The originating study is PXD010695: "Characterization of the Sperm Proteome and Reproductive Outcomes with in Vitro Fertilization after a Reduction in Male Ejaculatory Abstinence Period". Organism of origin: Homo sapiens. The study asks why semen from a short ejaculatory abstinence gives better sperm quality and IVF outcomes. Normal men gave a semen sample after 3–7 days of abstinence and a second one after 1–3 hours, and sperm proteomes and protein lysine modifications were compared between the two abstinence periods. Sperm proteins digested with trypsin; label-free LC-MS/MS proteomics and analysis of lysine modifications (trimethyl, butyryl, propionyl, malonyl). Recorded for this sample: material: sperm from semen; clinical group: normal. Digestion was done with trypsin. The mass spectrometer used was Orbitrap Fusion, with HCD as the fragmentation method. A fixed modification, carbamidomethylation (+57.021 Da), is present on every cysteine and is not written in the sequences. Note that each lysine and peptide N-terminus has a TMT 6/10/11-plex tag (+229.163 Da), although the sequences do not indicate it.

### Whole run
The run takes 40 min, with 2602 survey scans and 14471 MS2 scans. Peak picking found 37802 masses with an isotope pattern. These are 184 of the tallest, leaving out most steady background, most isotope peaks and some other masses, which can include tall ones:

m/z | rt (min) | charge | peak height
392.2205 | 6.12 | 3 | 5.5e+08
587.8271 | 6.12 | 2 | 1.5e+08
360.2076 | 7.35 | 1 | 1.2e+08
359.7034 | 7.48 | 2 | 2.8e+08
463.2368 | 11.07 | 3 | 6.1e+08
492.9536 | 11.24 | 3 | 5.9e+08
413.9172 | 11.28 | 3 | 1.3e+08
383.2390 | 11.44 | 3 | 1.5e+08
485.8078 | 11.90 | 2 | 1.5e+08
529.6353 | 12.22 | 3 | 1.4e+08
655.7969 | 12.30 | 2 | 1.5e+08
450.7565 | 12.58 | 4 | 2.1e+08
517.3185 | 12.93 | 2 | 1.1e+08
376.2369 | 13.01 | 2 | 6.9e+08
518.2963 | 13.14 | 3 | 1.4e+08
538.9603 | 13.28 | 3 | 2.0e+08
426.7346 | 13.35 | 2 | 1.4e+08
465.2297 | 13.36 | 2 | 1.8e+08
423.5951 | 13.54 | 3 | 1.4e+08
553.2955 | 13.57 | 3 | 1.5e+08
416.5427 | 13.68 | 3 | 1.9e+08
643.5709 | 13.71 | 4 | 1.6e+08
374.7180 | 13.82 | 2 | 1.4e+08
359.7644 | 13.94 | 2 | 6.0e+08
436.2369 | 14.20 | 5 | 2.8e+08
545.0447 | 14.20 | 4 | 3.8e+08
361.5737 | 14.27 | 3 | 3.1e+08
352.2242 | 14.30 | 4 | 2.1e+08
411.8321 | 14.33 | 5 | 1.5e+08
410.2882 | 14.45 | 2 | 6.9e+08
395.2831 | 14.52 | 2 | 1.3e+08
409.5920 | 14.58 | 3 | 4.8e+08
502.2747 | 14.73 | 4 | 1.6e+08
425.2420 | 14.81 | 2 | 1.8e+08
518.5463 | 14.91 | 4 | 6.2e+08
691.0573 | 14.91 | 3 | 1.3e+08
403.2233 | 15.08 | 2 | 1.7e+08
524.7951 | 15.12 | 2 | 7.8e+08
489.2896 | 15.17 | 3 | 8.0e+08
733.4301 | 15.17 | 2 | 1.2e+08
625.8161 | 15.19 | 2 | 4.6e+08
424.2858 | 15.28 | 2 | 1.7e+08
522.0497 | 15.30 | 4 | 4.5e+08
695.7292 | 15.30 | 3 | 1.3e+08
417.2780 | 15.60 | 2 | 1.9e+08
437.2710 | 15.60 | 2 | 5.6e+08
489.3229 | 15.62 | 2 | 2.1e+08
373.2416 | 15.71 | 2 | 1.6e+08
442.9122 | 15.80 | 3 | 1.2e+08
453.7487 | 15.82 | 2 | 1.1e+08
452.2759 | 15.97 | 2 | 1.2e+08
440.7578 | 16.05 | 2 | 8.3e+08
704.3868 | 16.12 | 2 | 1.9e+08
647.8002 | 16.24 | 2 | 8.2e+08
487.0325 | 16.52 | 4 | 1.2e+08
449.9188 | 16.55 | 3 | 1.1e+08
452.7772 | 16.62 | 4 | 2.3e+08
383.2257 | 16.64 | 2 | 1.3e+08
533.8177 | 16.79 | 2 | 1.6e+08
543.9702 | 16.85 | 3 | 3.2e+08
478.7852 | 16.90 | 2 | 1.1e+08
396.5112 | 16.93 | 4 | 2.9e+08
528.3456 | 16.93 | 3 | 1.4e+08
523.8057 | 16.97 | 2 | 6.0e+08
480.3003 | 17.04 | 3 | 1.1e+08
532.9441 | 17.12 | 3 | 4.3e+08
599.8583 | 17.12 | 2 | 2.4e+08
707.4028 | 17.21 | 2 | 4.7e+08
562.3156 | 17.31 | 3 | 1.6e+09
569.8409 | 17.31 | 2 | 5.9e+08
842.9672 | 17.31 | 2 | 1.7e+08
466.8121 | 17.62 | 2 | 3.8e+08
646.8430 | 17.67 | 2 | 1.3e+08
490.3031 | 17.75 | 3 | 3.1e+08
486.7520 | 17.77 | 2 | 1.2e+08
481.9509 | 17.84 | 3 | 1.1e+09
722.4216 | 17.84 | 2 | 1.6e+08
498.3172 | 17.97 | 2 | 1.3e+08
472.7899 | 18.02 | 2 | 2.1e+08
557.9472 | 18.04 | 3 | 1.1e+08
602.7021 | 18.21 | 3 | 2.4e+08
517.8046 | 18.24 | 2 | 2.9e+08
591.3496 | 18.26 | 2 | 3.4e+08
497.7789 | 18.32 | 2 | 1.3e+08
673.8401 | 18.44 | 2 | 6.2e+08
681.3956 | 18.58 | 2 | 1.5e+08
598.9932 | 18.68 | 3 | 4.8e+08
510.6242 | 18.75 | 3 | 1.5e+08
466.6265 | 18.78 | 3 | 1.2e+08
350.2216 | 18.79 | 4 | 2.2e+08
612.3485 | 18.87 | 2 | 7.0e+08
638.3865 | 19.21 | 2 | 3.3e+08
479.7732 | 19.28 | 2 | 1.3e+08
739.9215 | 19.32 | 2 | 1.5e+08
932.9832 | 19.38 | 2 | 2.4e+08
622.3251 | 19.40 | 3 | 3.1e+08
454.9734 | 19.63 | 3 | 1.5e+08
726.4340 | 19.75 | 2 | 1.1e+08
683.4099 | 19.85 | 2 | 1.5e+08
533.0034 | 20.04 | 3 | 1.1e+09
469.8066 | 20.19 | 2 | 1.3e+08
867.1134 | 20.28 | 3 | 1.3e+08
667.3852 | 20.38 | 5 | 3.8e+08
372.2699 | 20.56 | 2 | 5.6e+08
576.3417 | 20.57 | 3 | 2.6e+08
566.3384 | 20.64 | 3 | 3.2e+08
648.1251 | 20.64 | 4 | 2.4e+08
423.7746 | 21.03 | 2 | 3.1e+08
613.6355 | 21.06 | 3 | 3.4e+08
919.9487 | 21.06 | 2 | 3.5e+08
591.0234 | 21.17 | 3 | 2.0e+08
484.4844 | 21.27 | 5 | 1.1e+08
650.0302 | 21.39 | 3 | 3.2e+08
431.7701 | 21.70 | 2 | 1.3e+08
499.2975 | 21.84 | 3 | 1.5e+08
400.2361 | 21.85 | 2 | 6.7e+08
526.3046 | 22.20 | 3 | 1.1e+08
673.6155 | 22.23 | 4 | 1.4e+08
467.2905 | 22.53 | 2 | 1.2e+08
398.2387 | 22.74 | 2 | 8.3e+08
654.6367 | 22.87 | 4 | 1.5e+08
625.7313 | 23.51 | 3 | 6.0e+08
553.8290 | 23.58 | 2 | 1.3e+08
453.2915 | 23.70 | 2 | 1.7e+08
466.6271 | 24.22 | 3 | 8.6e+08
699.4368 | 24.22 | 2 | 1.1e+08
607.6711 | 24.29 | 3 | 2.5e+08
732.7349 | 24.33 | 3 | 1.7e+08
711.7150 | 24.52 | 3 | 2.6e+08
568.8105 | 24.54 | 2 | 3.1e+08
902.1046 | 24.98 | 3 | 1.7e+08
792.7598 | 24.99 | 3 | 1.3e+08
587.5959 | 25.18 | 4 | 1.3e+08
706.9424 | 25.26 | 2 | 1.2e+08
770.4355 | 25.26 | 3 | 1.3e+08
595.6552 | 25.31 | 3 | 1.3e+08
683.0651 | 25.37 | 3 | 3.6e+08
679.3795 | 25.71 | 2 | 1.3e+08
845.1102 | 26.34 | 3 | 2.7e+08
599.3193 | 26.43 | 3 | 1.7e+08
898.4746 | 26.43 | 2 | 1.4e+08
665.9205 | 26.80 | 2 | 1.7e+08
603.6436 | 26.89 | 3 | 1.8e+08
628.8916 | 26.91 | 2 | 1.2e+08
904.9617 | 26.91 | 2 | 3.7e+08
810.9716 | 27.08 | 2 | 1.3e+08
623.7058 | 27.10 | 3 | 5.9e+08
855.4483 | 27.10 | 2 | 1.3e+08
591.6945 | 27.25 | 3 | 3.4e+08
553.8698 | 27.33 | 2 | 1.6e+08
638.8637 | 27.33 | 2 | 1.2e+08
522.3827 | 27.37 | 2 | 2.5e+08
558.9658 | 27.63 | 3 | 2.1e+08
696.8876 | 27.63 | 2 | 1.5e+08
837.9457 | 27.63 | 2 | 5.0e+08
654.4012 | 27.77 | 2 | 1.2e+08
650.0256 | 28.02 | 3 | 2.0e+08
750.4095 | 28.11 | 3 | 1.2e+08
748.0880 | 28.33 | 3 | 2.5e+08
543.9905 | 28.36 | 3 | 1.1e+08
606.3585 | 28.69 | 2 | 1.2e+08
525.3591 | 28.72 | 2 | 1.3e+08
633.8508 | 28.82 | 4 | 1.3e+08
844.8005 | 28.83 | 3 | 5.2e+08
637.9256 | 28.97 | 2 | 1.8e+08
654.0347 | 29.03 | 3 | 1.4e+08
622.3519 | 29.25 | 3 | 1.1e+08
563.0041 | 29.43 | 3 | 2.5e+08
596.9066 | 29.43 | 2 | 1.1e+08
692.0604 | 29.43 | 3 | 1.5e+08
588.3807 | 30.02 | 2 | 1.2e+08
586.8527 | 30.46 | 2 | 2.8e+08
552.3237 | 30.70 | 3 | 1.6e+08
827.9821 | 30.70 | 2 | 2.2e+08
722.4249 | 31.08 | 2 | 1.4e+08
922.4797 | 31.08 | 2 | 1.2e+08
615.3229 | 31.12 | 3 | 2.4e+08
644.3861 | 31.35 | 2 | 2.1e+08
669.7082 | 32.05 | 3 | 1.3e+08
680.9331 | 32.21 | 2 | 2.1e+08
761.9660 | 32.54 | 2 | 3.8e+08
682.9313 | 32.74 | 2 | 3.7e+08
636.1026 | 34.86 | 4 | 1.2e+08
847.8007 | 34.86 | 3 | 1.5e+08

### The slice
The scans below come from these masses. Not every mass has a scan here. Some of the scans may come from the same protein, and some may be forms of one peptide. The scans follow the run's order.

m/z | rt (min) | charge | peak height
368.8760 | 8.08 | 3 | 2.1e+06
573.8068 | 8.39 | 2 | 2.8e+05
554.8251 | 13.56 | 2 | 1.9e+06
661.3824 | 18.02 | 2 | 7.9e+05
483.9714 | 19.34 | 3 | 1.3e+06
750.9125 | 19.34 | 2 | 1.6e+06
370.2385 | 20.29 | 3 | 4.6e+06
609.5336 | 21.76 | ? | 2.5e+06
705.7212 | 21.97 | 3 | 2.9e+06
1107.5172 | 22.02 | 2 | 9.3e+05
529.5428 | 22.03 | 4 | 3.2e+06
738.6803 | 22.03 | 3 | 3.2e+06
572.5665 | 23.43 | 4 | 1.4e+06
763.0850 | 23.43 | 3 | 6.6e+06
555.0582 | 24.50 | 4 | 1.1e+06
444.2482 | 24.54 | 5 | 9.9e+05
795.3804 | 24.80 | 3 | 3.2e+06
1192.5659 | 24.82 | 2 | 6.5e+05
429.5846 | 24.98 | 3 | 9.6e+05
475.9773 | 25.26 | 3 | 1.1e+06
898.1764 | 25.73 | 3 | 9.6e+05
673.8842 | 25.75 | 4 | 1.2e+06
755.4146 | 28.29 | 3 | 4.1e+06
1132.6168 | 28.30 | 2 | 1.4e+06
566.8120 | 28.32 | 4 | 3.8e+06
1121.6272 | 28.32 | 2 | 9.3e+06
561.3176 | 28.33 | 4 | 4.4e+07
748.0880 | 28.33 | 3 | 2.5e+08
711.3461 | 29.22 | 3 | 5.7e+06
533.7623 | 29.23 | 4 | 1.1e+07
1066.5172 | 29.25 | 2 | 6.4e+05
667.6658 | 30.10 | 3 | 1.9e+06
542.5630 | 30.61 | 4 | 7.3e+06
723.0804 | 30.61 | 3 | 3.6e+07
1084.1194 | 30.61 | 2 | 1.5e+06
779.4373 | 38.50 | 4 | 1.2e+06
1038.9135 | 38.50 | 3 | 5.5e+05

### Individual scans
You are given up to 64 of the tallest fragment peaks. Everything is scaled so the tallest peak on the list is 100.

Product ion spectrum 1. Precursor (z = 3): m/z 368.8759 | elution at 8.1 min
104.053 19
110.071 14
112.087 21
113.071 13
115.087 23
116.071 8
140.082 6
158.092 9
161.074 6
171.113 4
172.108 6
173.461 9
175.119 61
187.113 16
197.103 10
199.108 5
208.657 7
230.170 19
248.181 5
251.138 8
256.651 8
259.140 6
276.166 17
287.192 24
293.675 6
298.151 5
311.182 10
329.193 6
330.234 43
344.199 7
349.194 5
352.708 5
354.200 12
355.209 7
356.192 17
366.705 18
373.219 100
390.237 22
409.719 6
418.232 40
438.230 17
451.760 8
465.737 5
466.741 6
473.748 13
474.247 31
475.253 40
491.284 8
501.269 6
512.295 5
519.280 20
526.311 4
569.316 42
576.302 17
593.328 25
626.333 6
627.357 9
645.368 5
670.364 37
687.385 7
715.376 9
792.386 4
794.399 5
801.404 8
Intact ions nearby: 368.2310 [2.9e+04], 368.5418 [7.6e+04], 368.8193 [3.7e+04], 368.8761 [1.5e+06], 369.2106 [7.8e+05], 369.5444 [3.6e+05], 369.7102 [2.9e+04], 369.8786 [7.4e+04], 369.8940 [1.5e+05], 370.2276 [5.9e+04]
Ranking:
* GMTGRPTR - confident
Protein: Cytosol aminopeptidase (LAP3, P28838)
Marked peaks: {"M immonium": 104.053, "R-17 immonium": 112.087, "y1-17": 158.092, "int(PT-28)": 171.113, "y1": 175.119, "y3^2+": 187.113, "int(PT)": 199.108, "whole tag": 230.170, "y4-17^2+": 256.651, "y2-17": 259.140, "y2": 276.166, "b1": 287.192, "y5^2+": 293.675, "int(GRP)": 311.182, "y6^2+": 344.199, "y3-18": 355.209, "y3-17": 356.192, "b5^2+": 366.705, "y3": 373.219, "a2": 390.237, "y7^2+": 409.719, "b2": 418.232, "a3": 491.284, "b3-18": 501.269, "y4-17": 512.295, "b3": 519.280, "y5-17": 569.316, "b4": 576.302, "y6-17": 670.364, "y6": 687.385, "b5-17": 715.376, "y7-17": 801.404}

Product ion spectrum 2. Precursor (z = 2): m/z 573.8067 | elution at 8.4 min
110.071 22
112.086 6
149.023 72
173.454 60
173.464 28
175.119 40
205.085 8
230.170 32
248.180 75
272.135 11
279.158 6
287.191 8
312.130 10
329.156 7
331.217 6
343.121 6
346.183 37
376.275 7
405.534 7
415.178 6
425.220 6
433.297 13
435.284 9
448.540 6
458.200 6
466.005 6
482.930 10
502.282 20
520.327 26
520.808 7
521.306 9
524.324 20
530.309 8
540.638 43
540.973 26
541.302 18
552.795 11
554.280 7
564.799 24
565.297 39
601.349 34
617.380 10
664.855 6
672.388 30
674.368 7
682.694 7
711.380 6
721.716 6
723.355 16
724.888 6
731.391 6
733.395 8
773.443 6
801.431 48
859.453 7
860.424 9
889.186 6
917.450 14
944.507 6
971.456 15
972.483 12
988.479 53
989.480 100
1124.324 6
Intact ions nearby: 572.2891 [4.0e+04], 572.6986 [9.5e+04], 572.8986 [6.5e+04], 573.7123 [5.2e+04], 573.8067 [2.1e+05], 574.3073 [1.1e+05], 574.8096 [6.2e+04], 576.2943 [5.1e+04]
Ranking:
* GSGAVAEGNR - confident
Protein: Nonsense-mediated mRNA decay factor SMG8 (SMG8, Q8ND04)
Marked peaks: {"R-17 immonium": 112.086, "y1": 175.119, "whole tag": 230.170, "y2-17": 272.135, "b1": 287.191, "y3-17": 329.156, "y3": 346.183, "y4-17": 458.200, "b4": 502.282, "precursor-18^2+": 564.799, "precursor-17^2+": 565.297, "b5": 601.349, "b6": 672.388, "b7": 801.431, "y9": 860.424}

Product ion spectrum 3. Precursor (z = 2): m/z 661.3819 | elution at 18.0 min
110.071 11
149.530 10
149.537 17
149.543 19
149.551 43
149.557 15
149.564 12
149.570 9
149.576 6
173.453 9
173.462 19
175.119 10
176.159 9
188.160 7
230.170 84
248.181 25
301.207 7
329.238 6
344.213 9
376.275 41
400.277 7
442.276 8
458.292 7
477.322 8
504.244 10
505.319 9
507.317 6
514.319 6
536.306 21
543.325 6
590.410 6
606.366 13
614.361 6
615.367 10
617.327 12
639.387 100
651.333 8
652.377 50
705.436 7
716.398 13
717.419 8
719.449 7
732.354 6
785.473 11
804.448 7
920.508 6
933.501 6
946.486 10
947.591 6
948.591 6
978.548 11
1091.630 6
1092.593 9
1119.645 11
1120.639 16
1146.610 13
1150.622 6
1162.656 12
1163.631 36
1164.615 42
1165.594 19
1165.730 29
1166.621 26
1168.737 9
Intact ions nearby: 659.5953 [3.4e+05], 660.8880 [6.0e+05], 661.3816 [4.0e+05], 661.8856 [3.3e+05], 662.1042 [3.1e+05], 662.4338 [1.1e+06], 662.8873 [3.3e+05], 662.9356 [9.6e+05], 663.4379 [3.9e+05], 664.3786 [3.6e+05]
Ranking:
* NCLVTEK - likely
* NCVEITK - unlikely
Protein: Tyrosine-protein kinase Fes/Fps (FES, P07332), if the peptide is right
Marked peaks for the leading candidate: {"whole tag": 230.170, "b1": 344.213, "y1": 376.275, "b2": 504.244, "y2": 505.319, "y3": 606.366, "b3": 617.327, "precursor-18^2+": 652.377, "y4": 705.436, "b4": 716.398, "b6": 946.486, "y6": 978.548}

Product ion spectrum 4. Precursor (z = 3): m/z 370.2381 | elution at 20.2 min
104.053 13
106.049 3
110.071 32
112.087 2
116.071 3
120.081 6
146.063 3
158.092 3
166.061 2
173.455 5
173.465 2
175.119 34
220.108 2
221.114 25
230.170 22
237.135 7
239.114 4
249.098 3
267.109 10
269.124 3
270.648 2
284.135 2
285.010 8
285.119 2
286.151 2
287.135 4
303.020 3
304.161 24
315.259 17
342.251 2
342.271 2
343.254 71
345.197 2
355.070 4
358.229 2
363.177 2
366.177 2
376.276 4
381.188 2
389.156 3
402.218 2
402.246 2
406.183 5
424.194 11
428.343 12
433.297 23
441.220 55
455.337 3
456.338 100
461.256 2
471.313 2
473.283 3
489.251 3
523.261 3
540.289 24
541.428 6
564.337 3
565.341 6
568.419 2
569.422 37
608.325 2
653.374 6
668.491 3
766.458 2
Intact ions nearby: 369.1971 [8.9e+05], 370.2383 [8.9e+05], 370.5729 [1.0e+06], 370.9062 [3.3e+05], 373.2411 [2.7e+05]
Ranking:
* LLLVHER - possible
* LLIVHER - possible
Protein: Zinc finger protein 618 (ZNF618, Q5T7W0) (or a close relative)
Marked peaks for the leading candidate: {"H immonium": 110.071, "R-17 immonium": 112.087, "y1-17": 158.092, "y1": 175.119, "y3^2+": 221.114, "whole tag": 230.170, "int(VH)": 237.135, "int(HE-28)": 239.114, "int(HE-18)": 249.098, "int(HE)": 267.109, "y4^2+": 270.648, "y2-18": 286.151, "y2-17": 287.135, "y2": 304.161, "a1": 315.259, "b1": 343.254, "int(VHE)": 366.177, "y3-17": 424.194, "a2": 428.343, "y3": 441.220, "b2": 456.338, "y4-17": 523.261, "y4": 540.289, "a3": 541.428, "b3": 569.422, "y5": 653.374, "b4": 668.491, "y6": 766.458}

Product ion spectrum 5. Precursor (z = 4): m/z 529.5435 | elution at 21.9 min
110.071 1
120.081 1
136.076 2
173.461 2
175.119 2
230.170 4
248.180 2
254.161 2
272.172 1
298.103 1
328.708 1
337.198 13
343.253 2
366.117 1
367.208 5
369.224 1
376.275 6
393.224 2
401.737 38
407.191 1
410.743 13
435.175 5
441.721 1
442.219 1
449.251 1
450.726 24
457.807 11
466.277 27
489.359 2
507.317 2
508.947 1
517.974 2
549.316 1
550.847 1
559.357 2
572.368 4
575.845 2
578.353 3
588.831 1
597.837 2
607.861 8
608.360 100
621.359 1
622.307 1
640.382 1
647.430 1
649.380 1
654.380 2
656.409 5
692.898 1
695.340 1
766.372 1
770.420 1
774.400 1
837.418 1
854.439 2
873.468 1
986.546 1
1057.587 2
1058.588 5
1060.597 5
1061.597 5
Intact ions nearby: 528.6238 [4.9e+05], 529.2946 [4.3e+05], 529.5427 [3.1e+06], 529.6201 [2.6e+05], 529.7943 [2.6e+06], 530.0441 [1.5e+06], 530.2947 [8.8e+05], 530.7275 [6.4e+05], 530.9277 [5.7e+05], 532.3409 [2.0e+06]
Ranking:
* LVKDWDPRT[Phospho]PPPR - confident
Protein: Tektin-like protein 1 (TEKTL1, Q8IYK2)
Marked peaks: {"y1": 175.119, "whole tag": 230.170, "y2-18": 254.161, "y2": 272.172, "b1": 343.253, "y3": 369.224, "y7-98^2+": 401.737, "int(PRT[Phospho])": 435.175, "y7-18^2+": 441.721, "y4-17": 449.251, "y7^2+": 450.726, "b4^2+": 457.807, "y4": 466.277, "y5-98": 549.316, "b5^2+": 550.847, "b6^2+": 608.360, "int(KDWD)": 774.400, "y11^2+": 837.418}

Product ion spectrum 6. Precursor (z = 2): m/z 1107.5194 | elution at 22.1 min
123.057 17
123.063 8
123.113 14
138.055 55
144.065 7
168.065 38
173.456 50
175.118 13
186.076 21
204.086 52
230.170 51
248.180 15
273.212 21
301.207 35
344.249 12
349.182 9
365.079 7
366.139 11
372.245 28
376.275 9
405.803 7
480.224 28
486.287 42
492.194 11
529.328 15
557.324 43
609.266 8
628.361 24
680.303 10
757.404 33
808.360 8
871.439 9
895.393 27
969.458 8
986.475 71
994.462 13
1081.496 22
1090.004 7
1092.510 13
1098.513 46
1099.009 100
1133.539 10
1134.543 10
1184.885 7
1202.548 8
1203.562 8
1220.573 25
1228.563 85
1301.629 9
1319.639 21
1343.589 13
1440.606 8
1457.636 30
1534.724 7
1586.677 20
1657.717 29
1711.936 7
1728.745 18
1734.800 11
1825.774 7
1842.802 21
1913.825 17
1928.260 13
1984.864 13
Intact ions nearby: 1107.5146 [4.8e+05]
Ranking:
* AANAAENDFSVSQAEMSSR - confident
Protein: ATP-binding cassette sub-family F member 1 (ABCF1, Q8NE71)
Marked peaks: {"y1": 175.118, "whole tag": 230.170, "a1": 273.212, "b1": 301.207, "a2": 344.249, "y3": 349.182, "b2": 372.245, "y4": 480.224, "b3": 486.287, "a4": 529.328, "b4": 557.324, "y5": 609.266, "b5": 628.361, "y6": 680.303, "b6": 757.404, "y7": 808.360, "b7": 871.439, "y8": 895.393, "b8": 986.475, "y9": 994.462, "y10": 1081.496, "precursor-18^2+": 1098.513, "precursor-17^2+": 1099.009, "b9": 1133.539, "b9 isotope": 1134.543, "b10": 1220.573, "y11": 1228.563, "b11-18": 1301.629, "b11": 1319.639, "y12": 1343.589, "y13-17": 1440.606, "y13": 1457.636, "b13": 1534.724, "y14": 1586.677, "y15": 1657.717, "y16": 1728.745, "b15": 1734.800, "y17-17": 1825.774, "y17": 1842.802, "y18": 1913.825}

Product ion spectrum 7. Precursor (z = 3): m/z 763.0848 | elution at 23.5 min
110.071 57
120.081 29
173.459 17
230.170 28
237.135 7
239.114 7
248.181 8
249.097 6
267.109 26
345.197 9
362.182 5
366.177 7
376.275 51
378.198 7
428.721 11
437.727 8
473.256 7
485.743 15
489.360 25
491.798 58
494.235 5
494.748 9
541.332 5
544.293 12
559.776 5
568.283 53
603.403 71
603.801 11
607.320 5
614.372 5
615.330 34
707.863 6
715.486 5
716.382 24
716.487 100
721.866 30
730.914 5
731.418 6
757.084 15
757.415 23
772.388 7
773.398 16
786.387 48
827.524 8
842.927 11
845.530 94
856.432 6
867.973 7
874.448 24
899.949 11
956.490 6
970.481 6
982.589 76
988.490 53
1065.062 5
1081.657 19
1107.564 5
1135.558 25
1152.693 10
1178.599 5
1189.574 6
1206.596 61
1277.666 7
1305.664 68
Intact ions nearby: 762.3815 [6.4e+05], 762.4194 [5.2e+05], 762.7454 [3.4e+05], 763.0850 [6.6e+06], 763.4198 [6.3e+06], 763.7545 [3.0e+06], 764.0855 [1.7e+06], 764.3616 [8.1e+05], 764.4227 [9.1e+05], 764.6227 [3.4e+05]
Ranking:
* DQAATGTNFAVHEINIK - confident
Protein: Protein FAM81B (FAM81B, Q96LP2)
Marked peaks: {"H immonium": 110.071, "F immonium": 120.081, "whole tag": 230.170, "int(VH)": 237.135, "int(HE-28)": 239.114, "int(HE-18)": 249.097, "int(HE)": 267.109, "b1": 345.197, "int(VHE)": 366.177, "y1": 376.275, "b2": 473.256, "y2": 489.360, "y6^2+": 491.798, "int(HEIN)": 494.235, "y7^2+": 541.332, "b3": 544.293, "y3": 603.403, "b4": 615.330, "b5": 716.382, "y4": 716.487, "b12^2+": 721.866, "precursor-18^3+": 757.084, "precursor-17^3+": 757.415, "b6": 773.398, "b13^2+": 786.387, "y5-18": 827.524, "b14^2+": 842.927, "y5": 845.530, "b7-18": 856.432, "b7": 874.448, "b15^2+": 899.949, "b16^2+": 956.490, "b8-18": 970.481, "y6": 982.589, "b8": 988.490, "y7": 1081.657, "a9": 1107.564, "b9": 1135.558, "y8": 1152.693, "a10": 1178.599, "b10-17": 1189.574, "b10": 1206.596, "a11": 1277.666, "b11": 1305.664}

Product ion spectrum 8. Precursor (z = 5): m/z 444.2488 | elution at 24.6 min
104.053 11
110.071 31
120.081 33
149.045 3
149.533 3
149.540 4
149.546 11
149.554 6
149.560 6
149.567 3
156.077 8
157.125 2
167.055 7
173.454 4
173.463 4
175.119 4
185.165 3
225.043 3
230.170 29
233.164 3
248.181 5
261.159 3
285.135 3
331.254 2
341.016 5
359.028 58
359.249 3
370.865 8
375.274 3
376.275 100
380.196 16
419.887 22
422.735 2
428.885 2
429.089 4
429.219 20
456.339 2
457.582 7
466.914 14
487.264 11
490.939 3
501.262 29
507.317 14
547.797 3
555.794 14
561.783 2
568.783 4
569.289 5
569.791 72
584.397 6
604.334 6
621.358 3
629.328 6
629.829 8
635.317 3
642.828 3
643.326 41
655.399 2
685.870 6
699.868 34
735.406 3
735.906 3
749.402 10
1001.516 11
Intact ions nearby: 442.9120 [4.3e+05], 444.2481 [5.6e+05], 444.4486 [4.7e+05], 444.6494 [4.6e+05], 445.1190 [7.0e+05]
Ranking:
* YREWHHFLVVNMK - confident
Protein: Phosphatidylethanolamine-binding protein 1 (PEBP1, P30086)
Marked peaks: {"M immonium": 104.053, "H immonium": 110.071, "F immonium": 120.081, "whole tag": 230.170, "int(FL-28)": 233.164, "int(FL)": 261.159, "int(HF)": 285.135, "y1-17": 359.249, "y1": 376.275, "b6^3+": 380.196, "b7^3+": 429.219, "b8^3+": 466.914, "b5^2+": 501.262, "y2": 507.317, "b6^2+": 569.791, "y3-17": 604.334, "y3": 621.358, "b7^2+": 643.326, "b8^2+": 699.868, "b9^2+": 749.402, "b5": 1001.516}

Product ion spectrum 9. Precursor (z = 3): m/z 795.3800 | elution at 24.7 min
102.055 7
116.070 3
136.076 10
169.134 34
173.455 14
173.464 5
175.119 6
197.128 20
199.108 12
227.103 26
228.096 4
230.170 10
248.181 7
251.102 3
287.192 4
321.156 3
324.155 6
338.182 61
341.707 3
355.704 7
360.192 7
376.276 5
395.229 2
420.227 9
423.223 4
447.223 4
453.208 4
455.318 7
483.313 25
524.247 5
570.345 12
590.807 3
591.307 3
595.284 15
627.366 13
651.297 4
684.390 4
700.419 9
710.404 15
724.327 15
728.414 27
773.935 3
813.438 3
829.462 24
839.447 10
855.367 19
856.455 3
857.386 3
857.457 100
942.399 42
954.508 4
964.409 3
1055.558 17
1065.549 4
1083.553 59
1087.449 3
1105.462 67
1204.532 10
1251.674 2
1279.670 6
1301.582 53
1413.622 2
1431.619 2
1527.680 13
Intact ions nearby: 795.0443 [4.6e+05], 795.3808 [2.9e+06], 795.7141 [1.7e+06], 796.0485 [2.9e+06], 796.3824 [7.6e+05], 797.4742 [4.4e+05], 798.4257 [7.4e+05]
Ranking:
* GPVSGTEPEPVYSMEAADYR - confident
Protein: Src substrate cortactin (CTTN, Q14247)
Marked peaks: {"E immonium": 102.055, "Y immonium": 136.076, "int(PV-28)": 169.134, "y1": 175.119, "int(PV)": 197.128, "int(EP-28)": 199.108, "int(EP)": 227.103, "whole tag": 230.170, "int(YS)": 251.102, "b1": 287.192, "y2-17": 321.156, "int(PEP)": 324.155, "y2": 338.182, "int(PVY)": 360.192, "int(PEPV)": 423.223, "int(PVYS)": 447.223, "y3": 453.208, "a3": 455.318, "b3": 483.313, "y4": 524.247, "b4": 570.345, "y5": 595.284, "b5": 627.366, "y11^2+": 651.297, "a6": 700.419, "b6-18": 710.404, "y6": 724.327, "b6": 728.414, "a7": 829.462, "b7-18": 839.447, "y7": 855.367, "b7": 857.457, "y8": 942.399, "b8": 954.508, "a9": 1055.558, "b9-18": 1065.549, "b9": 1083.553, "y9-18": 1087.449, "y9": 1105.462, "y10": 1204.532, "a11": 1251.674, "b11": 1279.670, "y11": 1301.582, "y13": 1527.680}

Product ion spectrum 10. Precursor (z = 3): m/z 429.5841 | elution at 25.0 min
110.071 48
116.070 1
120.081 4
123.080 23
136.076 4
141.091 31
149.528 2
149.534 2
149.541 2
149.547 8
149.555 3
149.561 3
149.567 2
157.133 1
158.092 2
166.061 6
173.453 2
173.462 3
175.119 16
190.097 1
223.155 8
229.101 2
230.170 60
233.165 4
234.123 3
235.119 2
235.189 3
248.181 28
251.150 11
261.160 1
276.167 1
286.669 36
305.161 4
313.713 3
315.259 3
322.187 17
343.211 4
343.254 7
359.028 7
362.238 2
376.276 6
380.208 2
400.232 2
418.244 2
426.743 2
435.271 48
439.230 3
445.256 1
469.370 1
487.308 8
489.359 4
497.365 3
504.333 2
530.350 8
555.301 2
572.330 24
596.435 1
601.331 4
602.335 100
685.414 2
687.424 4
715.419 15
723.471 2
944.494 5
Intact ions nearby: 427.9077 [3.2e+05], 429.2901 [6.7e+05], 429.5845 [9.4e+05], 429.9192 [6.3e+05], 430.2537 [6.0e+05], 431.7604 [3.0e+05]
Ranking:
* LSGDIHLFR - confident
Protein: Protein FAM81B (FAM81B, Q96LP2)
Marked peaks: {"H immonium": 110.071, "F immonium": 120.081, "y1-17": 158.092, "y1": 175.119, "int(IH-28)": 223.155, "whole tag": 230.170, "int(LF-28)": 233.165, "int(IH)": 251.150, "int(LF)": 261.160, "y4^2+": 286.669, "y2-17": 305.161, "a1": 315.259, "y2": 322.187, "y5^2+": 343.211, "b1": 343.254, "y3-17": 418.244, "b6^2+": 426.743, "y3": 435.271, "b3": 487.308, "y4-17": 555.301, "y4": 572.330, "b4": 602.335, "y5": 685.414, "a5": 687.424, "b5": 715.419, "y8": 944.494}

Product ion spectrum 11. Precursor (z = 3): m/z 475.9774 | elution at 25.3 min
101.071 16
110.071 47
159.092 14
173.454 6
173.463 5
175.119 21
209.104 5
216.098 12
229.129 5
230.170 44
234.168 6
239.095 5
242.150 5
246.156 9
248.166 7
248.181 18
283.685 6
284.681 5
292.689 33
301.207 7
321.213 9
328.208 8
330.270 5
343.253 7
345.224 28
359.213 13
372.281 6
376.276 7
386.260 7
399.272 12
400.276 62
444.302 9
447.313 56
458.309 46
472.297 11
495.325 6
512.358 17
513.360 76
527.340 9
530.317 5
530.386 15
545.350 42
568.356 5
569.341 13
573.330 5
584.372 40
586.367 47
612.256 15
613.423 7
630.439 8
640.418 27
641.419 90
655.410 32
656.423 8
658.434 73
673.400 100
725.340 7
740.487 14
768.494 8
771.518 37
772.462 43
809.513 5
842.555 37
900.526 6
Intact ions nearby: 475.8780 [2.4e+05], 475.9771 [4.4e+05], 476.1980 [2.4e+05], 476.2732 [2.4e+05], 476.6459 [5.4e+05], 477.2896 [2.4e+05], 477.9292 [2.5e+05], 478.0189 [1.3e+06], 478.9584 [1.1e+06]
Ranking:
* LTTLLAHKA - confident
Protein: WD repeat-containing protein 91 (WDR91, A4D1P6)
Marked peaks: {"H immonium": 110.071, "whole tag": 230.170, "y3^2+": 292.689, "y4^2+": 328.208, "b1": 343.253, "b2": 444.302, "y2": 447.313, "b3-18": 527.340, "b3": 545.350, "y3": 584.372, "a4": 630.439, "b4-18": 640.418, "y4": 655.410, "b4": 658.434, "y5": 768.494, "b5": 771.518, "b6": 842.555}

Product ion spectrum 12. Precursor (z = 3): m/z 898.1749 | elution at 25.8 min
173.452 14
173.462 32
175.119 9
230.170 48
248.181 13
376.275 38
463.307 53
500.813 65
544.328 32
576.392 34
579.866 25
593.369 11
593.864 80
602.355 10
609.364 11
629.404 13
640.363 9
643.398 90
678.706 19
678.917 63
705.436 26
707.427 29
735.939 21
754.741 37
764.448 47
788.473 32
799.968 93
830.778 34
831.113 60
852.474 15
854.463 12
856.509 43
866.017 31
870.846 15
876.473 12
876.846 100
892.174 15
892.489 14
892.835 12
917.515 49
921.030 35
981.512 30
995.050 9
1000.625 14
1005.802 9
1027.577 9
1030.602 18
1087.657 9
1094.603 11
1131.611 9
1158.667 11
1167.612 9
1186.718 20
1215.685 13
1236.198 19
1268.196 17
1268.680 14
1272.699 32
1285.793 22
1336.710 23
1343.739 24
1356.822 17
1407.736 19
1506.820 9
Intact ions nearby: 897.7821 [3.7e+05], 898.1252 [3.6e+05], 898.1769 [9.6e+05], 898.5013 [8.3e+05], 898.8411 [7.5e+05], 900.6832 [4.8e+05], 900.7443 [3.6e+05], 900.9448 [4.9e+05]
Ranking:
* AIKNDSVVAGGGAIEM[Oxidation]ELSK - confident
Protein: T-complex protein 1 subunit eta (CCT7, Q99832)
Marked peaks: {"whole tag": 230.170, "y1": 376.275, "y2": 463.307, "b5^2+": 500.813, "b6^2+": 544.328, "y3": 576.392, "b7^2+": 593.864, "b8^2+": 643.398, "b9^2+": 678.917, "y4": 705.436, "b10^2+": 707.427, "b11^2+": 735.939, "b12^2+": 764.448, "y5-64": 788.473, "b13^2+": 799.968, "y5": 852.474, "b14^2+": 856.509, "precursor-64^3+": 876.846, "precursor-18^3+": 892.174, "y6-64": 917.515, "b15^2+": 921.030, "y6": 981.512, "b5": 1000.625, "y7-64": 1030.602, "b6": 1087.657, "y7": 1094.603, "y18-17^2+": 1131.611, "b7": 1186.718, "y10-64": 1215.685, "y11-64": 1272.699, "b8": 1285.793, "y11": 1336.710, "y12-64": 1343.739, "b9": 1356.822, "y12": 1407.736}

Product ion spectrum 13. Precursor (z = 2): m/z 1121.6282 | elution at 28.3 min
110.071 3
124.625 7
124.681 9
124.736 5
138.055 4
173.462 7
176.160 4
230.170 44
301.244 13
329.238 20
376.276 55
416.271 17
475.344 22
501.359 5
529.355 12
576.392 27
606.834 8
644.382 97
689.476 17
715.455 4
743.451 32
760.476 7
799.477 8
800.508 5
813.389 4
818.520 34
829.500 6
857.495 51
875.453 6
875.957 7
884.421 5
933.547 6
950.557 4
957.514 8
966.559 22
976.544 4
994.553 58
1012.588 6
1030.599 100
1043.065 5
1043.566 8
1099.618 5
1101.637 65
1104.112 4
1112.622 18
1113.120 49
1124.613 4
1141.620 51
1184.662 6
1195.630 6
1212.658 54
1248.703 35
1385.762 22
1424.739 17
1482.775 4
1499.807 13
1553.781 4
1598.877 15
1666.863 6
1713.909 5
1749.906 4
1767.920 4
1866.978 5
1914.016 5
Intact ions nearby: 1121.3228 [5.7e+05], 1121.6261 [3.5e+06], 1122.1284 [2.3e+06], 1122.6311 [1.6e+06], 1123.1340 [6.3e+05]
Ranking:
* VSLDVNHFAPDELTVK - confident
Protein: Heat shock protein beta-1 (HSPB1, P04792)
Marked peaks: {"H immonium": 110.071, "whole tag": 230.170, "a1": 301.244, "b1": 329.238, "y1": 376.276, "b2": 416.271, "y2": 475.344, "a3": 501.359, "b3": 529.355, "y3": 576.392, "b9^2+": 606.834, "b4": 644.382, "y4": 689.476, "a5": 715.455, "b5": 743.451, "y5-18": 800.508, "y5": 818.520, "a6": 829.500, "b6": 857.495, "b14-18^2+": 875.453, "b14-18^2+ isotope": 875.957, "y6": 933.547, "y15^2+": 957.514, "a7": 966.559, "b7-18": 976.544, "b7": 994.553, "y7-18": 1012.588, "y7": 1030.599, "y8": 1101.637, "precursor-18^2+": 1112.622, "precursor-17^2+": 1113.120, "b8": 1141.620, "a9": 1184.662, "b9-17": 1195.630, "b9": 1212.658, "y9": 1248.703, "y10": 1385.762, "b11": 1424.739, "y11-17": 1482.775, "y11": 1499.807, "b12": 1553.781, "y12": 1598.877, "b13": 1666.863, "y13": 1713.909, "b14-18": 1749.906, "b14": 1767.920, "b15": 1866.978, "y15": 1914.016}

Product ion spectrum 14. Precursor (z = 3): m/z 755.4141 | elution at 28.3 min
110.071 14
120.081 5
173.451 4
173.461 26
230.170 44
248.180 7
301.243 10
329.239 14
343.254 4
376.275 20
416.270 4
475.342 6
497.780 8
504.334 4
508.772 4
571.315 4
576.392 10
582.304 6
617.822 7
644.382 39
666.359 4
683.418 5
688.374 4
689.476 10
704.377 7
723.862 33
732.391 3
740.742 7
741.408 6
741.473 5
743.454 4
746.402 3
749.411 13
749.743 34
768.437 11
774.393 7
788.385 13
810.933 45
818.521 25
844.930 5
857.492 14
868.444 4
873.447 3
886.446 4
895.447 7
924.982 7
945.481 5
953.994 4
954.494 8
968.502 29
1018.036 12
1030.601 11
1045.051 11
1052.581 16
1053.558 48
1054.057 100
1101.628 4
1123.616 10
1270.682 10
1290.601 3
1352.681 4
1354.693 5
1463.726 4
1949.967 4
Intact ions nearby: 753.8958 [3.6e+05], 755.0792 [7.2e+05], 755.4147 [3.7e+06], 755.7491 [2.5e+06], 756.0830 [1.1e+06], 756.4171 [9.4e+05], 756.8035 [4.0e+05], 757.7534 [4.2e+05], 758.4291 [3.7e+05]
Ranking: not identified

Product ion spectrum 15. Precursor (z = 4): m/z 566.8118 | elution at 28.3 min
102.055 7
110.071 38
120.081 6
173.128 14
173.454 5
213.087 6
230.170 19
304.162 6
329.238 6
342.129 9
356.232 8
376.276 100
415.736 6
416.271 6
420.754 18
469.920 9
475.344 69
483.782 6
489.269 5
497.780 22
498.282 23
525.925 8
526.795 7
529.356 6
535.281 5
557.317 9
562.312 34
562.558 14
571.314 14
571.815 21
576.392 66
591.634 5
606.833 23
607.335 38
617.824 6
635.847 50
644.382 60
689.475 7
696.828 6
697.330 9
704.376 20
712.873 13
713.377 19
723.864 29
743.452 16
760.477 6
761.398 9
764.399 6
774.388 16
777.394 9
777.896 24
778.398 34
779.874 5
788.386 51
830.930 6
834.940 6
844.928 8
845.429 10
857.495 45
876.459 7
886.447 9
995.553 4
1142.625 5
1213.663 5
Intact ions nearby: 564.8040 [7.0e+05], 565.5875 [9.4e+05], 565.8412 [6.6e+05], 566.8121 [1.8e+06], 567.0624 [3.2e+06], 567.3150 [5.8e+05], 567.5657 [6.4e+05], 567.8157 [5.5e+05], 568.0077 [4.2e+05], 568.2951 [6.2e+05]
Relative to scan 13, this peptide measures about 21.98 Da heavier. The peaks in common include scan 13's b4, b5, b6, b9^2+, y1, y2, y3 and y4.
Ranking:
* VSLDVNHFAPDELTVK with a sodium ion in place of a proton (+21.982 Da); the site is not settled - probable
Protein: Heat shock protein beta-1 (HSPB1, P04792)
Marked peaks: {"E immonium": 102.055, "H immonium": 110.071, "F immonium": 120.081, "whole tag": 230.170, "b1": 329.238, "y1": 376.276, "b2": 416.271, "y10^3+": 469.920, "y2": 475.344, "b7-17^2+": 489.269, "b7^2+": 497.780, "b7^2+ isotope": 498.282, "y7^2+": 526.795, "b3": 529.356, "y8^2+": 562.312, "precursor-17^4+": 562.558, "b8^2+": 571.314, "y3": 576.392, "b9^2+": 606.833, "y9^2+": 635.847, "b4": 644.382, "y4": 689.475, "y10^2+": 704.376, "b11^2+": 723.864, "b5": 743.452, "y11^2+": 761.398, "b12-17^2+": 779.874, "b12^2+": 788.386, "b13^2+": 844.928, "b13^2+ isotope": 845.429, "b6": 857.495, "b14-18^2+": 886.447}

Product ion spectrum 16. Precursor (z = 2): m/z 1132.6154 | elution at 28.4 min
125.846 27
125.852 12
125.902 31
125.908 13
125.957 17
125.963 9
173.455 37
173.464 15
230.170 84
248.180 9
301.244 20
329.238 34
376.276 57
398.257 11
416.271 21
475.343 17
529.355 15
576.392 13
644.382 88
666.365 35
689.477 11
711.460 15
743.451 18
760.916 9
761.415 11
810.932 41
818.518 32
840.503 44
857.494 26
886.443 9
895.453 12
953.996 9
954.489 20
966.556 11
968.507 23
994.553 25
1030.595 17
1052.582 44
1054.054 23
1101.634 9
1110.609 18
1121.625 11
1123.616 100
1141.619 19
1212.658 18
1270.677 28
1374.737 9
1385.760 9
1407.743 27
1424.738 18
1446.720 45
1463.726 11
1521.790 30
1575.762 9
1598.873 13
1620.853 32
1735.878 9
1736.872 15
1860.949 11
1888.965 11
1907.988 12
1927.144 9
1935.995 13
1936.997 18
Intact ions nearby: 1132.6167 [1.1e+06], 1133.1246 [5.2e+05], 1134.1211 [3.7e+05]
The same neutral mass as scan 15, in a different charge state and at about the same time. Shared peaks include scan 15's b3, b4, b5, b6, y1, y2, y3 and y4.
Ranking:
* VSLDVNHFAPDELTVK and a sodium ion in place of a proton (+21.982 Da), position not fixed by the fragments - probable
Protein: Heat shock protein beta-1 (HSPB1, P04792)
Marked peaks: {"whole tag": 230.170, "a1": 301.244, "b1": 329.238, "y1": 376.276, "b2-18": 398.257, "b2": 416.271, "y2": 475.343, "b3": 529.355, "y3": 576.392, "b4": 644.382, "y4": 689.477, "b5": 743.451, "y12^2+": 810.932, "y5": 818.518, "b6": 857.494, "b14-18^2+": 886.443, "b14^2+": 895.453, "a7": 966.556, "y15^2+": 968.507, "b7": 994.553, "y7": 1052.582, "y8": 1123.616, "b8": 1141.619, "b9": 1212.658, "y9": 1270.677, "y10": 1407.743, "b11": 1446.720, "y11": 1521.790, "b12": 1575.762, "y12": 1620.853, "y13": 1735.878, "y13 isotope": 1736.872, "b15": 1888.965, "y15": 1935.995, "y15 isotope": 1936.997}

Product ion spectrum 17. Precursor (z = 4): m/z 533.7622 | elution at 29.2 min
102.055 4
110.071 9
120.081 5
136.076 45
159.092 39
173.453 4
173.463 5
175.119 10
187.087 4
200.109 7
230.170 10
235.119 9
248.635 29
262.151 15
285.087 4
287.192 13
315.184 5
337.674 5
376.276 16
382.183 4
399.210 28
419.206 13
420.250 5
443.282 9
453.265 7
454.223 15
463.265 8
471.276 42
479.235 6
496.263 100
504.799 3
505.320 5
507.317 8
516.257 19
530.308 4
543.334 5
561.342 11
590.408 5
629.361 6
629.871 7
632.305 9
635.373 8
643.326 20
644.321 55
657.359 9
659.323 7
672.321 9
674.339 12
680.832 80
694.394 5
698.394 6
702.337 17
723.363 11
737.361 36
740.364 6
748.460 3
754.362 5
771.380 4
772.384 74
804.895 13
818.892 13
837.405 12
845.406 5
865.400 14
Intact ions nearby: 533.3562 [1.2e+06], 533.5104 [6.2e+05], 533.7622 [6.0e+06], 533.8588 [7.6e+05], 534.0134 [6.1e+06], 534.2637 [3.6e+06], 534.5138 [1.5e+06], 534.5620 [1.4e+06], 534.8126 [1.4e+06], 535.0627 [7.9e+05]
Ranking:
* GPSWDPFRDWYPHSR - confident
Protein: Heat shock protein beta-1 (HSPB1, P04792)
Marked peaks: {"H immonium": 110.071, "F immonium": 120.081, "Y immonium": 136.076, "W immonium": 159.092, "y1": 175.119, "y3^2+": 200.109, "whole tag": 230.170, "int(PH)": 235.119, "y4^2+": 248.635, "y2": 262.151, "b1": 287.192, "y3-17": 382.183, "y3": 399.210, "int(FRD)": 419.206, "a3": 443.282, "b3-18": 453.265, "y10^3+": 454.223, "b3": 471.276, "y4-17": 479.235, "y4": 496.263, "int(DPFR)": 516.257, "a4": 629.361, "y9^2+": 632.305, "b9^2+": 644.321, "b4": 657.359, "y5": 659.323, "y10-17^2+": 672.321, "y10^2+": 680.832, "int(PFRDW)": 702.337, "b10^2+": 737.361, "b5": 772.384, "b11^2+": 818.892, "y6": 845.406, "int(PFRDWY)": 865.400}

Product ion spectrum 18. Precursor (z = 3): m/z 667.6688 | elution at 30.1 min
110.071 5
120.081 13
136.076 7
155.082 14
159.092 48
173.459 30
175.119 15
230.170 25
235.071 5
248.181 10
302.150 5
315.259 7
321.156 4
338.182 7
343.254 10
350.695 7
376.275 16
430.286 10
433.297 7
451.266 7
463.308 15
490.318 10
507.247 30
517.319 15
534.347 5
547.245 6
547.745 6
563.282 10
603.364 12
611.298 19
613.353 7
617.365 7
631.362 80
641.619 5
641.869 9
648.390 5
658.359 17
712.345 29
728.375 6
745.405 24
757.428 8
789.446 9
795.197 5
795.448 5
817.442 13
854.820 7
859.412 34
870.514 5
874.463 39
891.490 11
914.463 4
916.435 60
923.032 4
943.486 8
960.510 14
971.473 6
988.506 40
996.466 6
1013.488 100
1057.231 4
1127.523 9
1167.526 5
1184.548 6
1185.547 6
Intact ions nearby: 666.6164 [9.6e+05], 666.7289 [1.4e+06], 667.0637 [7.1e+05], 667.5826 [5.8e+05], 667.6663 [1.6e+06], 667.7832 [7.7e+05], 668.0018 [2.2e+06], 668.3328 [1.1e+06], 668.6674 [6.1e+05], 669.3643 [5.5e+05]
Ranking:
* ISSNWGNPGFTCLYR - confident
Protein: SUN domain-containing protein 5 (SUN5, Q8TC36)
Marked peaks: {"F immonium": 120.081, "Y immonium": 136.076, "int(PG)": 155.082, "W immonium": 159.092, "y1": 175.119, "whole tag": 230.170, "int(PGF)": 302.150, "a1": 315.259, "y2-17": 321.156, "y2": 338.182, "b1": 343.254, "b2": 430.286, "y3": 451.266, "y8^2+": 507.247, "b3": 517.319, "a4": 603.364, "y4": 611.298, "b4-18": 613.353, "b4": 631.362, "y5": 712.345, "a5": 789.446, "b5": 817.442, "y6": 859.412, "b6": 874.463, "y7": 916.435, "a7": 960.510, "b7-17": 971.473, "b7": 988.506, "y8-17": 996.466, "y8": 1013.488, "y9": 1127.523, "y10-17": 1167.526, "y10": 1184.548, "y10 isotope": 1185.547}

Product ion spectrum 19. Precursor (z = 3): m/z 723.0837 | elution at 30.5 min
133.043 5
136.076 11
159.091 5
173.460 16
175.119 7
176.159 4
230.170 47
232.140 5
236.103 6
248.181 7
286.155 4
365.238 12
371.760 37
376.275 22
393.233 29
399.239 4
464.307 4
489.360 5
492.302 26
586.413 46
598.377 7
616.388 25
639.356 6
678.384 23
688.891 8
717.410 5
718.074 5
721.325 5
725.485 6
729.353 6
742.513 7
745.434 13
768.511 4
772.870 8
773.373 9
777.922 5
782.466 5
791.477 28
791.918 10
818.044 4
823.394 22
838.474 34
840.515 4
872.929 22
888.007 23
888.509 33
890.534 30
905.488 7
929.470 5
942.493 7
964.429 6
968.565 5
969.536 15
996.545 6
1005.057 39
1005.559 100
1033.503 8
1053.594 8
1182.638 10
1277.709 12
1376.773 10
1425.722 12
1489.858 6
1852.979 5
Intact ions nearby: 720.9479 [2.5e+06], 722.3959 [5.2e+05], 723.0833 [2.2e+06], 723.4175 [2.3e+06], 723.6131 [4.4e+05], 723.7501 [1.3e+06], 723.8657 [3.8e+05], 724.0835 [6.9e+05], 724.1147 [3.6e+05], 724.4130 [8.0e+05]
Ranking:
* YVWLVYEQDRPLK - confident
Protein: Phosphatidylethanolamine-binding protein 1 (PEBP1, P30086)
Marked peaks: {"Y immonium": 136.076, "W immonium": 159.091, "whole tag": 230.170, "int(VW)": 286.155, "a1": 365.238, "y4^2+": 371.760, "y1": 376.275, "b1": 393.233, "int(VWL)": 399.239, "a2": 464.307, "y2": 489.360, "b2": 492.302, "y3": 586.413, "y8^2+": 639.356, "b3": 678.384, "y9^2+": 688.891, "precursor-17^3+": 717.410, "y4-17": 725.485, "y4": 742.513, "y10^2+": 745.434, "y11^2+": 838.474, "y5-17": 840.515, "y12^2+": 888.007, "y12^2+ isotope": 888.509, "b5": 890.534, "y6-17": 968.565, "b6": 1053.594, "b7": 1182.638, "y8": 1277.709, "y9": 1376.773, "b9": 1425.722, "y10": 1489.858}

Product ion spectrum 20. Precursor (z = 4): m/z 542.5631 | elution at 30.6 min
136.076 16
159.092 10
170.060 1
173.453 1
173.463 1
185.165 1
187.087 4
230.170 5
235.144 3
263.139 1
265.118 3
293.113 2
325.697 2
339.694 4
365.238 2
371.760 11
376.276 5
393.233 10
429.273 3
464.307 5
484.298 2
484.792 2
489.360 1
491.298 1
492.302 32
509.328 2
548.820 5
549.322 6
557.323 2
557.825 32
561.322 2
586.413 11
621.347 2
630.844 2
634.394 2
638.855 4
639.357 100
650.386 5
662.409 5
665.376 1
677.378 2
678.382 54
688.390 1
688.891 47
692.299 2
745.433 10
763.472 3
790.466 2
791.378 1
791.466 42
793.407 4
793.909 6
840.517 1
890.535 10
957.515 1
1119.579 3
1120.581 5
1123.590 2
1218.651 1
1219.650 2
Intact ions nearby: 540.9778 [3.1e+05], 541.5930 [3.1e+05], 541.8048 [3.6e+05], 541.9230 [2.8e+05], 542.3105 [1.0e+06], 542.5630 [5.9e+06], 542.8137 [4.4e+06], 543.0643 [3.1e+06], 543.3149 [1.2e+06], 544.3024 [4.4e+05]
Same neutral mass as scan 19, at another charge and at about the same time. The peaks in common include that scan's b5, y1, y2, y3, y4^2+, y8^2+, y9^2+ and y10^2+.
Ranking:
* YVWLVYEQDRPLK - confident
Protein: Phosphatidylethanolamine-binding protein 1 (PEBP1, P30086)
Marked peaks: {"Y immonium": 136.076, "W immonium": 159.092, "whole tag": 230.170, "int(VY-28)": 235.144, "int(VY)": 263.139, "int(YE-28)": 265.118, "int(YE)": 293.113, "a1": 365.238, "y4^2+": 371.760, "y1": 376.276, "b1": 393.233, "y5^2+": 429.273, "a2": 464.307, "y6-18^2+": 484.298, "y6-17^2+": 484.792, "y2": 489.360, "b2": 492.302, "y7-18^2+": 548.820, "y7-18^2+ isotope": 549.322, "y7^2+": 557.825, "y3": 586.413, "y8-17^2+": 630.844, "y8^2+": 639.357, "a3": 650.386, "b3": 678.382, "y9^2+": 688.891, "y10^2+": 745.433, "a4": 763.472, "b4": 791.466, "y5-17": 840.517, "b5": 890.535}

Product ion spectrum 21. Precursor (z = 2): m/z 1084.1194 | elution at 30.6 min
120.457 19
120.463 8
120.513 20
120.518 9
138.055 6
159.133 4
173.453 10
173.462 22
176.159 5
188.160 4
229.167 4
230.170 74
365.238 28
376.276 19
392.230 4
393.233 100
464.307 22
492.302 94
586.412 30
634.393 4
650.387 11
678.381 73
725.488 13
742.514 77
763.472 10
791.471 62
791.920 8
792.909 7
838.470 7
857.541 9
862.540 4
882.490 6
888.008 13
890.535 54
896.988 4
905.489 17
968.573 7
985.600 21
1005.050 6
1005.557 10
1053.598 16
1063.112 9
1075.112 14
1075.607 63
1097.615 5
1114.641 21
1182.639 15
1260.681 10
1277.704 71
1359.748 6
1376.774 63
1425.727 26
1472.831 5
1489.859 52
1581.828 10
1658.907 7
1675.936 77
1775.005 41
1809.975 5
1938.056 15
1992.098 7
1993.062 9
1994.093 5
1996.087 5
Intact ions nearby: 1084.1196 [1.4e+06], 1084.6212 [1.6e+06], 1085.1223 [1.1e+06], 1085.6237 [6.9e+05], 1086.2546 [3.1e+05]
The same neutral mass as scan 20, in a different charge state and at about the same time. The peaks in common include that scan's b1, b2, b3, b4, b5, y1 and y3.
Ranking:
* YVWLVYEQDRPLK - confident
Protein: Phosphatidylethanolamine-binding protein 1 (PEBP1, P30086)
Marked peaks: {"whole tag": 230.170, "a1": 365.238, "y1": 376.276, "b1": 393.233, "a2": 464.307, "b2": 492.302, "y3": 586.412, "a3": 650.387, "b3": 678.381, "y4-17": 725.488, "y4": 742.514, "a4": 763.472, "b4": 791.471, "y11^2+": 838.470, "y5": 857.541, "a5": 862.540, "y12^2+": 888.008, "b5": 890.535, "y6-17": 968.573, "y6": 985.600, "b6": 1053.598, "precursor-18^2+": 1075.112, "precursor-17^2+": 1075.607, "y7-17": 1097.615, "y7": 1114.641, "b7": 1182.639, "y8-17": 1260.681, "y8": 1277.704, "y9-17": 1359.748, "y9": 1376.774, "b9": 1425.727, "y10-17": 1472.831, "y10": 1489.859, "b10": 1581.828, "y11-17": 1658.907, "y11": 1675.936, "y12": 1775.005}

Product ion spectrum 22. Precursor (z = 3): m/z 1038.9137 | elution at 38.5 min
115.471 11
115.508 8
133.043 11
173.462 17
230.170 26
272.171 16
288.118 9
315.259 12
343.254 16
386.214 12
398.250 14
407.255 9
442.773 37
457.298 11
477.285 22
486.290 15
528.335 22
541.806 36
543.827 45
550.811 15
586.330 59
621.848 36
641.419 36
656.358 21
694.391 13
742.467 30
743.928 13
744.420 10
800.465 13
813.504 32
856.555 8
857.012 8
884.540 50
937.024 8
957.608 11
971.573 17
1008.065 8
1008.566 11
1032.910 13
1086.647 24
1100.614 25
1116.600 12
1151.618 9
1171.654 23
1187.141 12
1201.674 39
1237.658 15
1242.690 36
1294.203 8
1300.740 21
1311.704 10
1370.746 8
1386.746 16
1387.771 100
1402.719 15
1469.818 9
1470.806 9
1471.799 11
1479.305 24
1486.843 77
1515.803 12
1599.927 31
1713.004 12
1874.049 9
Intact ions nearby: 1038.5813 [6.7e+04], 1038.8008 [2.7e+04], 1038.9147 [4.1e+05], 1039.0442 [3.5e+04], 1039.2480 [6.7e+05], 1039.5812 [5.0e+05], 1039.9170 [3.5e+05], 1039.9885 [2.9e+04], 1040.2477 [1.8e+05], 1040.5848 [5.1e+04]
Ranking:
* INALTAASEAACLIVSVDETIKNPR - confident
Protein: T-complex protein 1 subunit eta (CCT7, Q99832)
Marked peaks: {"C(cam) immonium": 133.043, "whole tag": 230.170, "y2": 272.171, "int(ASE)": 288.118, "a1": 315.259, "b1": 343.254, "y3": 386.214, "b2": 457.298, "b3": 528.335, "y7^2+": 543.827, "b4": 641.419, "y10^2+": 694.391, "b5": 742.467, "y11^2+": 743.928, "y12^2+": 800.465, "b6": 813.504, "y5": 856.555, "y13^2+": 857.012, "b7": 884.540, "y14^2+": 937.024, "y6": 957.608, "b8": 971.573, "y16^2+": 1008.065, "y16^2+ isotope": 1008.566, "precursor-18^3+": 1032.910, "y7": 1086.647, "b9": 1100.614, "y19^2+": 1151.618, "b10": 1171.654, "y20^2+": 1187.141, "y8": 1201.674, "y21^2+": 1237.658, "b11": 1242.690, "y22^2+": 1294.203, "y9": 1300.740, "y10-17": 1370.746, "y24^2+": 1386.746, "y10": 1387.771, "b12": 1402.719, "y11-17": 1469.818, "b24^2+": 1470.806, "y11": 1486.843, "b13": 1515.803, "y12": 1599.927, "y13": 1713.004}

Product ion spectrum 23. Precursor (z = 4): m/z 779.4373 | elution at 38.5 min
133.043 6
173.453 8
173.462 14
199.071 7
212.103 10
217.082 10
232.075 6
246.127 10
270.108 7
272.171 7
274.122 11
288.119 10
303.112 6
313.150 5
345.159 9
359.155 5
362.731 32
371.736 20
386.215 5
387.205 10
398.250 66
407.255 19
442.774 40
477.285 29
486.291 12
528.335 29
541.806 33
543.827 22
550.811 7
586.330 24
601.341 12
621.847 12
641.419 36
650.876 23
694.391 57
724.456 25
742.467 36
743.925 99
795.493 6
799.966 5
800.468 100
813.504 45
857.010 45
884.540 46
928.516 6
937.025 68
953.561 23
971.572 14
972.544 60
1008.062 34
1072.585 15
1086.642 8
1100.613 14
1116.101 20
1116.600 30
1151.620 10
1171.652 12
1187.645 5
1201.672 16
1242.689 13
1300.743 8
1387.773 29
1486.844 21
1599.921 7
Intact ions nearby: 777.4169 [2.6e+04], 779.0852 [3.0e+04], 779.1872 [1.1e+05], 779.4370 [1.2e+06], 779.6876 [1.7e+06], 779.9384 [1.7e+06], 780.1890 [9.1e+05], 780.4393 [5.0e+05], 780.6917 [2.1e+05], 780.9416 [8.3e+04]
Same neutral mass as scan 22, at another charge and at about the same time. Shared peaks include scan 22's y11, y11^2+, y12, y12^2+, y13^2+, y14^2+, y16^2+ and y19^2+.
Ranking:
* INALTAASEAACLIVSVDETIKNPR - confident
Protein: T-complex protein 1 subunit eta (CCT7, Q99832)
Marked peaks: {"C(cam) immonium": 133.043, "int(SE-18)": 199.071, "int(NP)": 212.103, "int(SE)": 217.082, "int(AC)": 232.075, "int(CL-28)": 246.127, "int(ASE-18)": 270.108, "y2": 272.171, "int(CL)": 274.122, "int(ASE)": 288.119, "int(AAC)": 303.112, "int(ACL)": 345.159, "int(AASE)": 359.155, "y3": 386.215, "int(CLI)": 387.205, "b3": 528.335, "y7^2+": 543.827, "y8^2+": 601.341, "b4": 641.419, "y9^2+": 650.876, "y10^2+": 694.391, "b5-18": 724.456, "b5": 742.467, "y11^2+": 743.925, "b6-18": 795.493, "y12^2+": 800.468, "b6": 813.504, "y13^2+": 857.010, "b7": 884.540, "y14-17^2+": 928.516, "y14^2+": 937.025, "b8-18": 953.561, "b8": 971.572, "y15^2+": 972.544, "y16^2+": 1008.062, "y17^2+": 1072.585, "y7": 1086.642, "b9": 1100.613, "y18^2+": 1116.101, "y18^2+ isotope": 1116.600, "y19^2+": 1151.620, "b10": 1171.652, "y8": 1201.672, "b11": 1242.689, "y9": 1300.743, "y10": 1387.773, "y11": 1486.844, "y12": 1599.921}

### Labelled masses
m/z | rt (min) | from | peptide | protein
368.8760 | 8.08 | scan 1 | GMTGRPTR | LAP3
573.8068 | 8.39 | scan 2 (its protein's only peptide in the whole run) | GSGAVAEGNR | SMG8 (rests on one peptide)
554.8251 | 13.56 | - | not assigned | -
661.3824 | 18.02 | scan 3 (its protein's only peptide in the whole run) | NCLVTEK (uncertain) | FES, if the peptide is right (rests on one peptide)
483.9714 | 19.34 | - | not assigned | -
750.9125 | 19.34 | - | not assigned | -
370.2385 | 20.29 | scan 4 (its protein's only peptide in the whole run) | LLLVHER (I or L uncertain) | ZNF618 (or a close relative) (rests on one peptide)
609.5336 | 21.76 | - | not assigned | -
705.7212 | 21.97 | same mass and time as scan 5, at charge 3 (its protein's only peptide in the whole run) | LVKDWDPRT[Phospho]PPPR | TEKTL1 (rests on one peptide)
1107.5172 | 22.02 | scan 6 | AANAAENDFSVSQAEMSSR | ABCF1
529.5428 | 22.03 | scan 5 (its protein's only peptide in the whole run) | LVKDWDPRT[Phospho]PPPR | TEKTL1 (rests on one peptide)
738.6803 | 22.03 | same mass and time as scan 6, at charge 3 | AANAAENDFSVSQAEMSSR | ABCF1
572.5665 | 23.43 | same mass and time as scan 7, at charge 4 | DQAATGTNFAVHEINIK | FAM81B
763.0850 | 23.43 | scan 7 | DQAATGTNFAVHEINIK | FAM81B
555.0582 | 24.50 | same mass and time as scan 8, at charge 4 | YREWHHFLVVNMK | PEBP1
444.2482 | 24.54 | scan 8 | YREWHHFLVVNMK | PEBP1
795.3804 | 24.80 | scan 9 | GPVSGTEPEPVYSMEAADYR | CTTN
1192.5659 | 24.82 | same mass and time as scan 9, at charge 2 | GPVSGTEPEPVYSMEAADYR | CTTN
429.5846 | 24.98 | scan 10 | LSGDIHLFR | FAM81B
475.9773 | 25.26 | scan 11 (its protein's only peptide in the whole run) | LTTLLAHKA | WDR91 (rests on one peptide)
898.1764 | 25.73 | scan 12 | AIKNDSVVAGGGAIEM[Oxidation]ELSK | CCT7
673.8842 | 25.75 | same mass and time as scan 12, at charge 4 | AIKNDSVVAGGGAIEM[Oxidation]ELSK | CCT7
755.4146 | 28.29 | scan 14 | not assigned | -
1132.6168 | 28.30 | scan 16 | VSLDVNHFAPDELTVK and a sodium ion in place of a proton (+21.982 Da), position not fixed by the fragments | HSPB1
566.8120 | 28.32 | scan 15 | VSLDVNHFAPDELTVK plus a sodium ion in place of a proton (+21.982 Da), site not determined | HSPB1
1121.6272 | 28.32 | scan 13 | VSLDVNHFAPDELTVK | HSPB1
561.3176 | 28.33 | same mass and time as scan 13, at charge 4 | VSLDVNHFAPDELTVK | HSPB1
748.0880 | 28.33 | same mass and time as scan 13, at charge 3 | VSLDVNHFAPDELTVK | HSPB1
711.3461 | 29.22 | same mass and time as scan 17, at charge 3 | GPSWDPFRDWYPHSR | HSPB1
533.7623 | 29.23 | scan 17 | GPSWDPFRDWYPHSR | HSPB1
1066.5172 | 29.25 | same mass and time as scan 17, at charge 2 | GPSWDPFRDWYPHSR | HSPB1
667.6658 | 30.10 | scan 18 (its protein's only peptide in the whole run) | ISSNWGNPGFTCLYR | SUN5 (rests on one peptide)
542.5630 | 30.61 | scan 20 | YVWLVYEQDRPLK | PEBP1
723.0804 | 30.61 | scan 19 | YVWLVYEQDRPLK | PEBP1
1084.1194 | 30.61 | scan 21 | YVWLVYEQDRPLK | PEBP1
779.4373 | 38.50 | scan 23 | INALTAASEAACLIVSVDETIKNPR | CCT7
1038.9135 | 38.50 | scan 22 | INALTAASEAACLIVSVDETIKNPR | CCT7

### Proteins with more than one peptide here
- Scans 7 and 10: 2 peptides of Protein FAM81B (FAM81B, Q96LP2). These scans cover residues 189-205 and 227-235 of its 452 residues.
- Scans 8, 19, 20 and 21: 2 peptides of Phosphatidylethanolamine-binding protein 1 (PEBP1, P30086). These scans cover residues 81-93 and 120-132 of its 187 residues.
- Scans 12, 22 and 23: 2 peptides of T-complex protein 1 subunit eta (CCT7, Q99832). These scans cover residues 399-418 and 500-524 of its 543 residues.
- Scans 13, 15, 16 and 17: 2 peptides of Heat shock protein beta-1 (HSPB1, P04792). These scans cover residues 13-27 and 97-112 of its 205 residues.